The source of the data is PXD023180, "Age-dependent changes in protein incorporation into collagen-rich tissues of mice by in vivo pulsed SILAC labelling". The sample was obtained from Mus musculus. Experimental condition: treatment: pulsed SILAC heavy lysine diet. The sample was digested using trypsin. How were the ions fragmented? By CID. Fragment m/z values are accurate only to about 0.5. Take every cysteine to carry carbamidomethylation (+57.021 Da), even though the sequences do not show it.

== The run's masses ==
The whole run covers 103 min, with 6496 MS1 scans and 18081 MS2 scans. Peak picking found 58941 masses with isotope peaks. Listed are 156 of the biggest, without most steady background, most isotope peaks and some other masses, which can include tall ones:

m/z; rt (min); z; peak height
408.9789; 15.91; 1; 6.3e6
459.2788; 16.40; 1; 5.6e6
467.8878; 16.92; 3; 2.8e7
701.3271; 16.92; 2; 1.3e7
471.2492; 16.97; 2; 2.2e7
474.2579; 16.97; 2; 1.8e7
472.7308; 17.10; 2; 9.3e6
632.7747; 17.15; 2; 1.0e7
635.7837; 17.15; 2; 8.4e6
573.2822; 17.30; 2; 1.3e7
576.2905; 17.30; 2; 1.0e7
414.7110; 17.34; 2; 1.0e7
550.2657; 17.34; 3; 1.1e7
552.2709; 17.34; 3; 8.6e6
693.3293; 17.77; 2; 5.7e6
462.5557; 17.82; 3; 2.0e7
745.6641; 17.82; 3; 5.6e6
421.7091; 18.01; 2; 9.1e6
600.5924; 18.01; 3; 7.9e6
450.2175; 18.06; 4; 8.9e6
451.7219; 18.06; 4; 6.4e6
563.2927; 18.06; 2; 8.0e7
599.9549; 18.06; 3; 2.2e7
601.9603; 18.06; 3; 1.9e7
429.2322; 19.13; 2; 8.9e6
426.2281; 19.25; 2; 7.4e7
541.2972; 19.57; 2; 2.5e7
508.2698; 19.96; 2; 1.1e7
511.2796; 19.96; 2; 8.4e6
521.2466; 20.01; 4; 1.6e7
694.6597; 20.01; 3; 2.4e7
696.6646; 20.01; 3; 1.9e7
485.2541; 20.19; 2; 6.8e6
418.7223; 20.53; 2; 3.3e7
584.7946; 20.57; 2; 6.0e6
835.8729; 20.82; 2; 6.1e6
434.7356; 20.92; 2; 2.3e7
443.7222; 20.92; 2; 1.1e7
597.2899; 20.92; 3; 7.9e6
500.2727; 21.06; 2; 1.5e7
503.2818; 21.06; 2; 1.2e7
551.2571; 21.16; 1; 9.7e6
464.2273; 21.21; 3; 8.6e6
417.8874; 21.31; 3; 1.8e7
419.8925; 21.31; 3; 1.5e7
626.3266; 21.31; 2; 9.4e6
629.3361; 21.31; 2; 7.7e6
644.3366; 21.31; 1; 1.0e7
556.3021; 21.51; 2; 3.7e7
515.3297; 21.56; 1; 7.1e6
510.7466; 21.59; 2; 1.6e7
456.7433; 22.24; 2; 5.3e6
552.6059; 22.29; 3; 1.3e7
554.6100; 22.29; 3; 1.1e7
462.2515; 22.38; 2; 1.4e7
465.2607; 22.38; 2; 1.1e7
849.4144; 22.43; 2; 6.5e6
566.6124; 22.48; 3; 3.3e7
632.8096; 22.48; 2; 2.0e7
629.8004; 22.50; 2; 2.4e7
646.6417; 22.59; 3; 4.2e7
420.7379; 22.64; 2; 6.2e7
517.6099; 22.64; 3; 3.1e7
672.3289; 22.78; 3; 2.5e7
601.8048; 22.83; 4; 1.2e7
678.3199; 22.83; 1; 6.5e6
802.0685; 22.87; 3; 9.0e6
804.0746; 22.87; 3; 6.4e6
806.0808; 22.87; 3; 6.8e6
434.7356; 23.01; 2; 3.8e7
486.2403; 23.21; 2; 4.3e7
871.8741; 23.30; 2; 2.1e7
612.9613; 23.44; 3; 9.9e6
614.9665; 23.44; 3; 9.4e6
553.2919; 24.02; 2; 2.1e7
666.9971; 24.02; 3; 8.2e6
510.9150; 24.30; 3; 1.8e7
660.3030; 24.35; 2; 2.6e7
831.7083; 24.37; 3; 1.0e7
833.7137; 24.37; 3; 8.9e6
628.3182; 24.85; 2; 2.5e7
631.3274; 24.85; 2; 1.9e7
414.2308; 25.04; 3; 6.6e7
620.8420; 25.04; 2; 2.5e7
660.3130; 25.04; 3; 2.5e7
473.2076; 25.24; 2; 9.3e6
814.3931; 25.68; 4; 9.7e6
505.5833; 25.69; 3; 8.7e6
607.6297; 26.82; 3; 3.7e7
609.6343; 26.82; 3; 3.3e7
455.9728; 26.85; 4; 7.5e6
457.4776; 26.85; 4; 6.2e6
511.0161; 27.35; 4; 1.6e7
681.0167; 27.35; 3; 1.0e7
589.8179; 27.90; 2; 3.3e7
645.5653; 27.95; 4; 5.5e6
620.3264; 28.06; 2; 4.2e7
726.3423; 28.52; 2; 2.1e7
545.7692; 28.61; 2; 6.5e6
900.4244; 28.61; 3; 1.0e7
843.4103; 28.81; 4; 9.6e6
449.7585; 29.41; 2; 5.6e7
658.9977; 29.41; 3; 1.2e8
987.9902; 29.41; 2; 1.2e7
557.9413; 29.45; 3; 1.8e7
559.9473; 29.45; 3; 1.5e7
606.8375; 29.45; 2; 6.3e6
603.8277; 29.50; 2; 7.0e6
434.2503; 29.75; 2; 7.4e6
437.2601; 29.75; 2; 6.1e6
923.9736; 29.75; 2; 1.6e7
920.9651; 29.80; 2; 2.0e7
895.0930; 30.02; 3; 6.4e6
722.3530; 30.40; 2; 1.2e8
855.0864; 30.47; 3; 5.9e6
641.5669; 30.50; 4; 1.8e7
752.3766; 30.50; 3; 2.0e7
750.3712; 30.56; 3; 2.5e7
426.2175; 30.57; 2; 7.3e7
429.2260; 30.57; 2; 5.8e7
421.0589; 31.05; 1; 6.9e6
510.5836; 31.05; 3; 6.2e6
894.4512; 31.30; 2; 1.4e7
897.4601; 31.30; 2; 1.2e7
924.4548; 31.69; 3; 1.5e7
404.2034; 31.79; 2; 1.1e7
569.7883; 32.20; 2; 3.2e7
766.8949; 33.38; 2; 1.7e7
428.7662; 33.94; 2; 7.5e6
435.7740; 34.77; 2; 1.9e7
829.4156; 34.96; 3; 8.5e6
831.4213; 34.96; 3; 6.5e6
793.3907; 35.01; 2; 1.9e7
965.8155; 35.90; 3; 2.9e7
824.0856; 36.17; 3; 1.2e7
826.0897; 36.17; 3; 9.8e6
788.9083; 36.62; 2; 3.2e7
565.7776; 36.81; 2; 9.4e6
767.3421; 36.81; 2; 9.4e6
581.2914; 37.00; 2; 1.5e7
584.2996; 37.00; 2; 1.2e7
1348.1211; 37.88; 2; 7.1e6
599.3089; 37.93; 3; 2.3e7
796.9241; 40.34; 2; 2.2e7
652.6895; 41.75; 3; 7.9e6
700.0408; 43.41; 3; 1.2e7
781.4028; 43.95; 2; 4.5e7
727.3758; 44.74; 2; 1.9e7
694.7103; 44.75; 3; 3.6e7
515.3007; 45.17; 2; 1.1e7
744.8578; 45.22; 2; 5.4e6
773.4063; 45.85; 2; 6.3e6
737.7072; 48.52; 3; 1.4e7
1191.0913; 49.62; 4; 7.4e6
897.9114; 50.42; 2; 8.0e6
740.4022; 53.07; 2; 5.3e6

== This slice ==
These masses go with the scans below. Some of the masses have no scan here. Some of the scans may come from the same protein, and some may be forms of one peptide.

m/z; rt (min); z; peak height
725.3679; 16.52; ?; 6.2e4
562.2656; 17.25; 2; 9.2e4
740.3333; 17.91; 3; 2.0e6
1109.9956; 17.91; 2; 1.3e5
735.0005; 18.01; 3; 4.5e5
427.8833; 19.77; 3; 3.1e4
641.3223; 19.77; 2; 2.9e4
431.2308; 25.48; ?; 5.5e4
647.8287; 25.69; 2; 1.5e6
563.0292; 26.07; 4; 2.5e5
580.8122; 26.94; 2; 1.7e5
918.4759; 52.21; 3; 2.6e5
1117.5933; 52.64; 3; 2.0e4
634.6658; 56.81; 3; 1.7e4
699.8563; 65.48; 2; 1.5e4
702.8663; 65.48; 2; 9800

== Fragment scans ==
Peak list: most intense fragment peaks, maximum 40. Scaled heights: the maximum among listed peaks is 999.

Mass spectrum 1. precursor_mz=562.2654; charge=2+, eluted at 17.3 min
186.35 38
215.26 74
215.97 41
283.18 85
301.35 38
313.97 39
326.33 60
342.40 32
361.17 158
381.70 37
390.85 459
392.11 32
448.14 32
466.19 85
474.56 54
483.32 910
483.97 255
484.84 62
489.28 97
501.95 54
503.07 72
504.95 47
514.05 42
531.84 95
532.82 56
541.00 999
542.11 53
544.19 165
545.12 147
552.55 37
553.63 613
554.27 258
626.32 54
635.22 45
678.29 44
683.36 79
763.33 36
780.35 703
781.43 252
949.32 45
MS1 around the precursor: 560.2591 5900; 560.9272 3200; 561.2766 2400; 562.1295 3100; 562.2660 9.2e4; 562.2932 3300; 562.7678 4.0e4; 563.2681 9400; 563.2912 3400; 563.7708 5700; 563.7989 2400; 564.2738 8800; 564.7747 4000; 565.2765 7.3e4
Leading candidate: [+43.0058]-DGQPGHKGER
Reliability: leaning
Also possible: n/a
Source protein: Collagen alpha-2(I) chain (Col1a2, Q01149), if the peptide is right
Interpreted peaks:
186.35 38 unassigned
215.26 74 unassigned
215.97 41 b2
283.18 85 unassigned
301.35 38 unassigned
313.97 39 unassigned
326.33 60 unassigned
342.40 32 y6++
361.17 158 y3
381.70 37 unassigned
390.85 459 y7++
392.11 32 unassigned
448.14 32 unassigned
466.19 85 b9-H2O++
474.56 54 unassigned
483.32 910 y9++
483.97 255 unassigned
484.84 62 unassigned
489.28 97 y4
501.95 54 unassigned
503.07 72 unassigned
504.95 47 unassigned
514.05 42 unassigned
531.84 95 unassigned
532.82 56 unassigned
541.00 999 unassigned
542.11 53 unassigned
544.19 165 unassigned
545.12 147 unassigned
552.55 37 unassigned
553.63 613 prec-H2O++
554.27 258 unassigned
626.32 54 y5
635.22 45 b6
678.29 44 unassigned
683.36 79 y6
763.33 36 unassigned
780.35 703 y7
781.43 252 y7 13C
949.32 45 b9

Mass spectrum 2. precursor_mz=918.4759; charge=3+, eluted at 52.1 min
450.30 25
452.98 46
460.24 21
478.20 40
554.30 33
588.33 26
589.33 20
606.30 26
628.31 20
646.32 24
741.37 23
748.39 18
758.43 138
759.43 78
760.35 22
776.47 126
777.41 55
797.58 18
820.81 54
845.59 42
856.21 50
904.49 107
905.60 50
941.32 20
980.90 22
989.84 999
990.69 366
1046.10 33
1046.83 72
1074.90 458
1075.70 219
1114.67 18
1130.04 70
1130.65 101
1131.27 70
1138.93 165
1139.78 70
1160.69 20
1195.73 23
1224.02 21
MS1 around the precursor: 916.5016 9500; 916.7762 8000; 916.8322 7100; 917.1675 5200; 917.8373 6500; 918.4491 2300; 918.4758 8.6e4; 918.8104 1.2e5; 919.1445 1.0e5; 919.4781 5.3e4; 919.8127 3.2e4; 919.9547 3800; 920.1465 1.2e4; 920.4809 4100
Leading candidate: GYSGLQGLPGLAGLHGDQGAPGPVGPAGPR
Reliability: fairly confident
Also possible: n/a
Source protein: Collagen alpha-2(I) chain (Col1a2, Q01149)
Interpreted peaks:
450.30 25 unassigned
452.98 46 unassigned
460.24 21 b5-H2O
478.20 40 b5
554.30 33 y6
588.33 26 b6-H2O
589.33 20 unassigned
606.30 26 b6
628.31 20 unassigned
646.32 24 b7-NH3
741.37 23 unassigned
748.39 18 unassigned
758.43 138 b8-H2O
759.43 78 unassigned
760.35 22 unassigned
776.47 126 b8
777.41 55 b8 13C
797.58 18 unassigned
820.81 54 unassigned
845.59 42 unassigned
856.21 50 unassigned
904.49 107 y10
905.60 50 y10 13C
941.32 20 unassigned
980.90 22 unassigned
989.84 999 y22++
990.69 366 unassigned
1046.10 33 y23++
1046.83 72 unassigned
1074.90 458 y24++
1075.70 219 unassigned
1114.67 18 b12
1130.04 70 unassigned
1130.65 101 unassigned
1131.27 70 unassigned
1138.93 165 y25++
1139.78 70 unassigned
1160.69 20 y13
1195.73 23 unassigned
1224.02 21 unassigned

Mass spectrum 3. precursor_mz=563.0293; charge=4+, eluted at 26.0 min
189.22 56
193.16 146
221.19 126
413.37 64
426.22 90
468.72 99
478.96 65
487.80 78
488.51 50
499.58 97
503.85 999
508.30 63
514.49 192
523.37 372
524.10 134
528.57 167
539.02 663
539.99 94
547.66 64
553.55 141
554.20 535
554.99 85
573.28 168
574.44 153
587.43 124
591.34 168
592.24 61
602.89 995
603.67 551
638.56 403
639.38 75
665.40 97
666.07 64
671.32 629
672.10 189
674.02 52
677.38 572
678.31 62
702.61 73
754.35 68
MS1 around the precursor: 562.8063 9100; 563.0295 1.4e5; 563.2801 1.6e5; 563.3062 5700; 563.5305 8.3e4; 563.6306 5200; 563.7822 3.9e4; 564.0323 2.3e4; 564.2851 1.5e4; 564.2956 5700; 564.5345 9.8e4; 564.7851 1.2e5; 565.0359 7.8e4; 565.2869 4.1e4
Leading candidate: unidentified

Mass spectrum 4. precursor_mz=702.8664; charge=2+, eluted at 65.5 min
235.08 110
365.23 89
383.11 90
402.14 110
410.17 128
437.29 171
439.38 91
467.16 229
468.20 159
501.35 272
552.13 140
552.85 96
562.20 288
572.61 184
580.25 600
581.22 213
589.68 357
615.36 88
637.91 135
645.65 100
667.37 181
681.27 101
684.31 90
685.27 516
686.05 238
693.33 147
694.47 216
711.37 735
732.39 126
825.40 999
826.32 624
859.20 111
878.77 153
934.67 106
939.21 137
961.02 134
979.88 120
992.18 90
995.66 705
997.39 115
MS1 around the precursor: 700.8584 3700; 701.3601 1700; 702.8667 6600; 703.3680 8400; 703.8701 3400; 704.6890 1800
Leading candidate: DFFGINPISNFK[+6.0201]
Reliability: confident
Also possible: n/a
Source protein: Sarcalumenin (Srl, Q7TQ48)
Interpreted peaks:
235.08 110 a2
365.23 89 unassigned
383.11 90 unassigned
402.14 110 unassigned
410.17 128 b3
437.29 171 unassigned
439.38 91 unassigned
467.16 229 b4
468.20 159 unassigned
501.35 272 y4
552.13 140 unassigned
552.85 96 unassigned
562.20 288 b5-H2O
572.61 184 unassigned
580.25 600 b5
581.22 213 b5 13C
589.68 357 unassigned
615.36 88 unassigned
637.91 135 unassigned
645.65 100 unassigned
667.37 181 unassigned
681.27 101 unassigned
684.31 90 unassigned
685.27 516 unassigned
686.05 238 unassigned
693.33 147 unassigned
694.47 216 unassigned
711.37 735 y6
732.39 126 unassigned
825.40 999 y7
826.32 624 y7 13C
859.20 111 unassigned
878.77 153 unassigned
934.67 106 unassigned
939.21 137 unassigned
961.02 134 unassigned
979.88 120 unassigned
992.18 90 unassigned
995.66 705 y9
997.39 115 unassigned

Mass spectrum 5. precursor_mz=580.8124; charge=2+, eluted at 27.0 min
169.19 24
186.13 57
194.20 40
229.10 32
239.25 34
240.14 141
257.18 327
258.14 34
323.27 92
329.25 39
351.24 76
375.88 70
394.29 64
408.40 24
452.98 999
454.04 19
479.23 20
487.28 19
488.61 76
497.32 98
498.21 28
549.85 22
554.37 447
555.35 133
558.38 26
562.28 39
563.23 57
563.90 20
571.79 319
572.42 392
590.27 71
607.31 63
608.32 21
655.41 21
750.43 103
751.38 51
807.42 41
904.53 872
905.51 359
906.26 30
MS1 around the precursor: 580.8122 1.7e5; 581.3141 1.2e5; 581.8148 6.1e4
Leading candidate: QGAPGPVGPAGPR
Reliability: confident
Also possible: n/a
Source protein: Collagen alpha-2(I) chain (Col1a2, Q01149)
Interpreted peaks:
169.19 24 b2-NH3
186.13 57 b2
194.20 40 unassigned
229.10 32 a3
239.25 34 b3-H2O
240.14 141 b3-NH3
257.18 327 b3
258.14 34 unassigned
323.27 92 unassigned
329.25 39 y3
351.24 76 unassigned
375.88 70 y8++
394.29 64 b5-NH3
408.40 24 unassigned
452.98 999 y10++
454.04 19 unassigned
479.23 20 y5-H2O
487.28 19 unassigned
488.61 76 unassigned
497.32 98 y5
498.21 28 y5 13C
549.85 22 unassigned
554.37 447 y6
555.35 133 y6 13C
558.38 26 unassigned
562.28 39 unassigned
563.23 57 unassigned
563.90 20 unassigned
571.79 319 prec-H2O++
572.42 392 unassigned
590.27 71 b7-NH3
607.31 63 b7
608.32 21 b7 13C
655.41 21 unassigned
750.43 103 y8
751.38 51 y8 13C
807.42 41 y9
904.53 872 y10
905.51 359 y10 13C
906.26 30 unassigned

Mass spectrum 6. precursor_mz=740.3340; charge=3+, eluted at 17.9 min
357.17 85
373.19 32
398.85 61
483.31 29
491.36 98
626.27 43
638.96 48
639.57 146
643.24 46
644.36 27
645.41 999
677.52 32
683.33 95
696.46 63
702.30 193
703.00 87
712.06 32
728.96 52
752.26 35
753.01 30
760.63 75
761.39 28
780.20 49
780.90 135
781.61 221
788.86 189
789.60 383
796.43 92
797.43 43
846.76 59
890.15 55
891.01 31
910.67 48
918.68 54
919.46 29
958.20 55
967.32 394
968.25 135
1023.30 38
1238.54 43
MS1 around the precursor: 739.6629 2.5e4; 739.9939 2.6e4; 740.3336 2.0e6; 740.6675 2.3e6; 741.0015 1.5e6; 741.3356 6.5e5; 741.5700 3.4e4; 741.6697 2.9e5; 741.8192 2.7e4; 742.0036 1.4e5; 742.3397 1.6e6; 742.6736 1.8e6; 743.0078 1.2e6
Leading candidate: DGNPGSDGPP[+15.9949]GRDGQP[+15.9949]GHKGER
Reliability: leaning
Also possible: n/a
Source protein: Collagen alpha-2(I) chain (Col1a2, Q01149), if the peptide is right
Interpreted peaks:
357.17 85 unassigned
373.19 32 unassigned
398.85 61 y7++
483.31 29 unassigned
491.36 98 y9++
626.27 43 unassigned
638.96 48 unassigned
639.57 146 unassigned
643.24 46 b7
644.36 27 unassigned
645.41 999 y19+++
677.52 32 unassigned
683.33 95 y6
696.46 63 unassigned
702.30 193 y21+++
703.00 87 y13-H2O++
712.06 32 unassigned
728.96 52 unassigned
752.26 35 unassigned
753.01 30 unassigned
760.63 75 unassigned
761.39 28 unassigned
780.20 49 unassigned
780.90 135 unassigned
781.61 221 unassigned
788.86 189 unassigned
789.60 383 unassigned
796.43 92 y7
797.43 43 unassigned
846.76 59 unassigned
890.15 55 y17++
891.01 31 unassigned
910.67 48 unassigned
918.68 54 y18++
919.46 29 unassigned
958.20 55 unassigned
967.32 394 b11 or y19++
968.25 135 unassigned
1023.30 38 unassigned
1238.54 43 b13

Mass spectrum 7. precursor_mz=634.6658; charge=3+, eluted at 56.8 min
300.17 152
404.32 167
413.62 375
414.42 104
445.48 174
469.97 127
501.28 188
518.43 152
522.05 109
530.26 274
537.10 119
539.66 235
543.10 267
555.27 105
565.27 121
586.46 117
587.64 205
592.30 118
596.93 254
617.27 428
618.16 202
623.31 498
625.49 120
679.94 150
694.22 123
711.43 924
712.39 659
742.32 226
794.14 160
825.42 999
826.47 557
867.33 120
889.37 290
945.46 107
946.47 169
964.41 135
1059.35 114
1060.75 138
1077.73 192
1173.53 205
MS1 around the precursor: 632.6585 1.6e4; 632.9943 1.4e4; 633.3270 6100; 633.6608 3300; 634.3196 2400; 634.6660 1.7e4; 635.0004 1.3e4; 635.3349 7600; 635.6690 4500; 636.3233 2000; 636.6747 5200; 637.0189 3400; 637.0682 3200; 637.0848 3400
Compared with scan 4, the neutral mass is about 497.26 Da heavier. The peaks in common include that scan's y4, y6 and y7. Shifted by that mass: scan 4's b4 to 964.41 (b8 here).
Leading candidate: EAYK[+6.0201]DFFGINPISNFK[+6.0201]
Reliability: fairly confident
Also possible: n/a
Source protein: Sarcalumenin (Srl, Q7TQ48)
Interpreted peaks:
300.17 152 y2
404.32 167 unassigned
413.62 375 y7++
414.42 104 unassigned
445.48 174 unassigned
469.97 127 y8++
501.28 188 y4
518.43 152 unassigned
522.05 109 unassigned
530.26 274 b9-H2O++
537.10 119 unassigned
539.66 235 b9++
543.10 267 unassigned
555.27 105 unassigned
565.27 121 unassigned
586.46 117 unassigned
587.64 205 unassigned
592.30 118 unassigned
596.93 254 unassigned
617.27 428 unassigned
618.16 202 unassigned
623.31 498 unassigned
625.49 120 unassigned
679.94 150 unassigned
694.22 123 unassigned
711.43 924 y6
712.39 659 unassigned
742.32 226 b6-H2O
794.14 160 unassigned
825.42 999 y7
826.47 557 y7 13C
867.33 120 unassigned
889.37 290 b7-H2O
945.46 107 unassigned
946.47 169 b8-H2O
964.41 135 b8
1059.35 114 unassigned
1060.75 138 unassigned
1077.73 192 unassigned
1173.53 205 b10-H2O

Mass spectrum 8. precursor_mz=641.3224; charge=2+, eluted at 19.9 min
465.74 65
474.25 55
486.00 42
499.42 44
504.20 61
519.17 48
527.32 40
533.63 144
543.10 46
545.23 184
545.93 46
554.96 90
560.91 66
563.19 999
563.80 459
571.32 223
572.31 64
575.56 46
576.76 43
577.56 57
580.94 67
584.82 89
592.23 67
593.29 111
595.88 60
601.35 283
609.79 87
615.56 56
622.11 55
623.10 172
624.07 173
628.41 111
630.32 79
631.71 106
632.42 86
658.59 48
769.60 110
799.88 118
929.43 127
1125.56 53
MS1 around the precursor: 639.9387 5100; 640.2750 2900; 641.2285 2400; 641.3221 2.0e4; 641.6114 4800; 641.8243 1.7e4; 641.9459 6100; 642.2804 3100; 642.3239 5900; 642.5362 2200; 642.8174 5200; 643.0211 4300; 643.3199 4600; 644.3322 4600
Leading candidate: GVPVCHQTQQK
Reliability: confident
Also possible: n/a
Source protein: Loricrin (Loricrin, P18165)
Interpreted peaks:
465.74 65 unassigned
474.25 55 unassigned
486.00 42 unassigned
499.42 44 unassigned
504.20 61 y4
519.17 48 unassigned
527.32 40 unassigned
533.63 144 unassigned
543.10 46 unassigned
545.23 184 unassigned
545.93 46 unassigned
554.96 90 unassigned
560.91 66 unassigned
563.19 999 y9++
563.80 459 unassigned
571.32 223 unassigned
572.31 64 unassigned
575.56 46 unassigned
576.76 43 unassigned
577.56 57 unassigned
580.94 67 unassigned
584.82 89 unassigned
592.23 67 unassigned
593.29 111 unassigned
595.88 60 unassigned
601.35 283 unassigned
609.79 87 unassigned
615.56 56 unassigned
622.11 55 unassigned
623.10 172 unassigned
624.07 173 unassigned
628.41 111 unassigned
630.32 79 unassigned
631.71 106 unassigned
632.42 86 unassigned
658.59 48 unassigned
769.60 110 y6
799.88 118 unassigned
929.43 127 y7
1125.56 53 y9

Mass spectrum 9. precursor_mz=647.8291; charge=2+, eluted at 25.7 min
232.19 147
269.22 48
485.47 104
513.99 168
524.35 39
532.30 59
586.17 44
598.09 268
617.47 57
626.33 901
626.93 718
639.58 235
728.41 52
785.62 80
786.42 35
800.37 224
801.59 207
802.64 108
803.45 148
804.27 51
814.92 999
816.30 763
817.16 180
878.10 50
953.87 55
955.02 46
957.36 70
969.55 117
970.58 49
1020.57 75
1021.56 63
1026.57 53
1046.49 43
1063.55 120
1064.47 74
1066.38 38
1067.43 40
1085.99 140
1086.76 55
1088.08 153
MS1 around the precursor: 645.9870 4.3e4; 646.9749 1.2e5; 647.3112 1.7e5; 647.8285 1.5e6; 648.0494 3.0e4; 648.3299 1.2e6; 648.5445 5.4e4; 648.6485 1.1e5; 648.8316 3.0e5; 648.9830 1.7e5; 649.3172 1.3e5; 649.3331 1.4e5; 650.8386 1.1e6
Leading candidate: [+43.0058]-GPAGPSGPVGKDGR
Reliability: fairly confident
Also possible: n/a
Source protein: Collagen alpha-2(I) chain (Col1a2, Q01149)
Interpreted peaks:
232.19 147 y2
269.22 48 b3
485.47 104 y10++
513.99 168 y11++
524.35 39 unassigned
532.30 59 y5
586.17 44 unassigned
598.09 268 y13++
617.47 57 unassigned
626.33 901 unassigned
626.93 718 unassigned
639.58 235 unassigned
728.41 52 y7
785.62 80 unassigned
786.42 35 unassigned
800.37 224 unassigned
801.59 207 unassigned
802.64 108 unassigned
803.45 148 b10-NH3
804.27 51 b10-NH3 13C
814.92 999 unassigned
816.30 763 unassigned
817.16 180 unassigned
878.10 50 unassigned
953.87 55 unassigned
955.02 46 unassigned
957.36 70 unassigned
969.55 117 y10
970.58 49 y10 13C
1020.57 75 unassigned
1021.56 63 unassigned
1026.57 53 y11
1046.49 43 b12-NH3
1063.55 120 b12
1064.47 74 b12 13C
1066.38 38 unassigned
1067.43 40 unassigned
1085.99 140 unassigned
1086.76 55 unassigned
1088.08 153 unassigned

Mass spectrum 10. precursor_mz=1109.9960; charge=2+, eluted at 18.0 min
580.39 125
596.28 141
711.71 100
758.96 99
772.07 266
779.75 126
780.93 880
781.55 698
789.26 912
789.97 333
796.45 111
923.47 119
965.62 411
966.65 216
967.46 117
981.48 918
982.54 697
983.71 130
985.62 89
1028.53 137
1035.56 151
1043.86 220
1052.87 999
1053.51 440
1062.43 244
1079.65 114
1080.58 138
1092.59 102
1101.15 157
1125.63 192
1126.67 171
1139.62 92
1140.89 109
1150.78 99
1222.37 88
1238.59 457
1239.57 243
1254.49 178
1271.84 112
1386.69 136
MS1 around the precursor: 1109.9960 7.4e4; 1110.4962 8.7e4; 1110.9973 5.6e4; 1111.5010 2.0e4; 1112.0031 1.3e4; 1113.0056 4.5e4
Leading candidate: DGNP[+15.9949]GSDGPPGRDGQP[+15.9949]GHKGER
Reliability: doubtful
Also possible: DGNP[+15.9949]GSDGPP[+15.9949]GRDGQPGHKGER - doubtful; DGNPGSDGPP[+15.9949]GRDGQP[+15.9949]GHKGER - doubtful
The site of the modification is ambiguous.
Source protein: Collagen alpha-2(I) chain (Col1a2, Q01149), if the peptide is right
Interpreted peaks for the first candidate:
580.39 125 unassigned
596.28 141 unassigned
711.71 100 unassigned
758.96 99 unassigned
772.07 266 unassigned
779.75 126 unassigned
780.93 880 y15++
781.55 698 unassigned
789.26 912 unassigned
789.97 333 unassigned
796.45 111 y7
923.47 119 unassigned
965.62 411 unassigned
966.65 216 unassigned
967.46 117 unassigned
981.48 918 y9
982.54 697 y9 13C
983.71 130 unassigned
985.62 89 unassigned
1028.53 137 unassigned
1035.56 151 unassigned
1043.86 220 unassigned
1052.87 999 y21++
1053.51 440 unassigned
1062.43 244 unassigned
1079.65 114 unassigned
1080.58 138 unassigned
1092.59 102 unassigned
1101.15 157 prec-H2O++
1125.63 192 unassigned
1126.67 171 unassigned
1139.62 92 unassigned
1140.89 109 unassigned
1150.78 99 unassigned
1222.37 88 unassigned
1238.59 457 b13
1239.57 243 b13 13C
1254.49 178 unassigned
1271.84 112 unassigned
1386.69 136 unassigned

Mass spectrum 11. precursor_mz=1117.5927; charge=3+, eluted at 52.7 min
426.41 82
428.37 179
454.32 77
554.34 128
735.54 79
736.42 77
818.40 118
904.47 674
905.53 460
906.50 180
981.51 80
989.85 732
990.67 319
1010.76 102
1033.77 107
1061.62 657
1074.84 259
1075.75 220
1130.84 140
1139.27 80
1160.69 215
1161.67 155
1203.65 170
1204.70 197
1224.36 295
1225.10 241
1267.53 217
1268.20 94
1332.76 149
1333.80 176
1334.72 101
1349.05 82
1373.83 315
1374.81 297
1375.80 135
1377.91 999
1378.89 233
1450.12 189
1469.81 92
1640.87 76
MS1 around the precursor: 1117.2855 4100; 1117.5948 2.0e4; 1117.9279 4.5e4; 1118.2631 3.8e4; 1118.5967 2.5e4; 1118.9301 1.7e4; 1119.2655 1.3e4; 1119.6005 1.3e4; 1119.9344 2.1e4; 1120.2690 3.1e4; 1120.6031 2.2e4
Leading candidate: no confident match

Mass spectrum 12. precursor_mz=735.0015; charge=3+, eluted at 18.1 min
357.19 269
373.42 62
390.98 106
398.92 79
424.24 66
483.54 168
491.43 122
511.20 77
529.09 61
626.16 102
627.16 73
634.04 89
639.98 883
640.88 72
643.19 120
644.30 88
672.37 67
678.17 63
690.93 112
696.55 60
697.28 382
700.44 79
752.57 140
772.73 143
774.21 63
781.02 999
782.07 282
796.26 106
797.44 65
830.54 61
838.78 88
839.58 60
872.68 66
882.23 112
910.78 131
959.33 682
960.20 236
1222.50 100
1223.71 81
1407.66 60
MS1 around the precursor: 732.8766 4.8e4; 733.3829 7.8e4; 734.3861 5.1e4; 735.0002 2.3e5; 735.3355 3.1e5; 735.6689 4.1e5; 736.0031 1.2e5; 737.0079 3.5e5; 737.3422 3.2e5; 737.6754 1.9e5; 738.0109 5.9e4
Leading candidate: DGNPGSDGPPGRDGQP[+15.9949]GHKGER
Reliability: leaning
Also possible: n/a
Source protein: Collagen alpha-2(I) chain (Col1a2, Q01149), if the peptide is right
Interpreted peaks:
357.19 269 unassigned
373.42 62 unassigned
390.98 106 unassigned
398.92 79 unassigned
424.24 66 b5-NH3
483.54 168 unassigned
491.43 122 y9++
511.20 77 b6-NH3
529.09 61 unassigned
626.16 102 y5 or b7-NH3
627.16 73 unassigned
634.04 89 unassigned
639.98 883 y19+++ or b14++
640.88 72 unassigned
643.19 120 b7
644.30 88 unassigned
672.37 67 unassigned
678.17 63 unassigned
690.93 112 unassigned
696.55 60 unassigned
697.28 382 unassigned
700.44 79 b8
752.57 140 y14++
772.73 143 unassigned
774.21 63 unassigned
781.02 999 y15++
782.07 282 unassigned
796.26 106 y7
797.44 65 unassigned
830.54 61 unassigned
838.78 88 y16++
839.58 60 unassigned
872.68 66 unassigned
882.23 112 y17++
910.78 131 y18++
959.33 682 y19++
960.20 236 unassigned
1222.50 100 b13
1223.71 81 unassigned
1407.66 60 b15

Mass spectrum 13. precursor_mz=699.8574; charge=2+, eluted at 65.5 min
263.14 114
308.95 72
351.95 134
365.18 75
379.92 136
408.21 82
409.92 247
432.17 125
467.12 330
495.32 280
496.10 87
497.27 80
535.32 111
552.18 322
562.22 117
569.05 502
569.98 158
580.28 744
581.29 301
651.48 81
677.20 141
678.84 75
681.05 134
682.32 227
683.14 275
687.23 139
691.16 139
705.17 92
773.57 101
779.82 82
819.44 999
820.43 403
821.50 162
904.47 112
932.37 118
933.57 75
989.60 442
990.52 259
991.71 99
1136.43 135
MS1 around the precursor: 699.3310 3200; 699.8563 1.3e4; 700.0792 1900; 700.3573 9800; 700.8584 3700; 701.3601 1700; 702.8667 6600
Against scan 4, the neutral mass is about 6.02 Da lighter. Shared peaks include scan 4's b4 and b5. Moved by the same mass: scan 4's y4 to 495.32, y6 to 705.17, y7 to 819.44, y9 to 989.60.
Leading candidate: DFFGINPISNFK
Reliability: confident
Also possible: n/a
Source protein: Sarcalumenin (Srl, Q7TQ48)
Interpreted peaks:
263.14 114 b2
308.95 72 unassigned
351.95 134 unassigned
365.18 75 unassigned
379.92 136 unassigned
408.21 82 y3
409.92 247 unassigned
432.17 125 unassigned
467.12 330 b4
495.32 280 y4
496.10 87 unassigned
497.27 80 unassigned
535.32 111 unassigned
552.18 322 a5
562.22 117 b5-H2O
569.05 502 y10++
569.98 158 unassigned
580.28 744 b5
581.29 301 b5 13C
651.48 81 unassigned
677.20 141 b6-NH3
678.84 75 unassigned
681.05 134 unassigned
682.32 227 unassigned
683.14 275 unassigned
687.23 139 unassigned
691.16 139 prec-H2O++
705.17 92 y6
773.57 101 unassigned
779.82 82 unassigned
819.44 999 y7
820.43 403 y7 13C
821.50 162 unassigned
904.47 112 b8
932.37 118 y8
933.57 75 unassigned
989.60 442 y9
990.52 259 y9 13C
991.71 99 unassigned
1136.43 135 y10

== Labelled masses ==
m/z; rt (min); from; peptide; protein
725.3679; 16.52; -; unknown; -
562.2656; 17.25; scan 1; [+43.0058]-DGQPGHKGER (uncertain); Col1a2, if the peptide is right
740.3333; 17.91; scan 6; DGNPGSDGPP[+15.9949]GRDGQP[+15.9949]GHKGER (uncertain); Col1a2, if the peptide is right
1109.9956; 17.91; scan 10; DGNP[+15.9949]GSDGPPGRDGQP[+15.9949]GHKGER (only a guess); Col1a2, if the peptide is right
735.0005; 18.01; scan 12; DGNPGSDGPPGRDGQP[+15.9949]GHKGER (uncertain); Col1a2, if the peptide is right
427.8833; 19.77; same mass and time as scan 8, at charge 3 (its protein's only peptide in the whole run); GVPVCHQTQQK; Loricrin (rests on one peptide)
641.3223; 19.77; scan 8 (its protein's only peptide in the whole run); GVPVCHQTQQK; Loricrin (rests on one peptide)
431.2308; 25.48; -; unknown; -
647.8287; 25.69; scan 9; [+43.0058]-GPAGPSGPVGKDGR; Col1a2
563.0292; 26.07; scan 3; unknown; -
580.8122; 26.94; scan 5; QGAPGPVGPAGPR; Col1a2
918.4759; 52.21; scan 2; GYSGLQGLPGLAGLHGDQGAPGPVGPAGPR; Col1a2
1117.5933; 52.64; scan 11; unknown; -
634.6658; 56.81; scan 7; EAYK[+6.0201]DFFGINPISNFK[+6.0201]; Srl
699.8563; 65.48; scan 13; DFFGINPISNFK; Srl
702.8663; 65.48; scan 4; DFFGINPISNFK[+6.0201]; Srl

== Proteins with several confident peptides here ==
- Scans 2, 5 and 9: 3 peptides of Collagen alpha-2(I) chain (Col1a2, Q01149). These scans cover residues 1030-1073 of its 1372 residues. Scans 1, 6, 10 and 12 may belong here too.
- Scans 4, 7 and 13: 2 peptides of Sarcalumenin (Srl, Q7TQ48). These scans cover residues 398-413 of its 472 residues.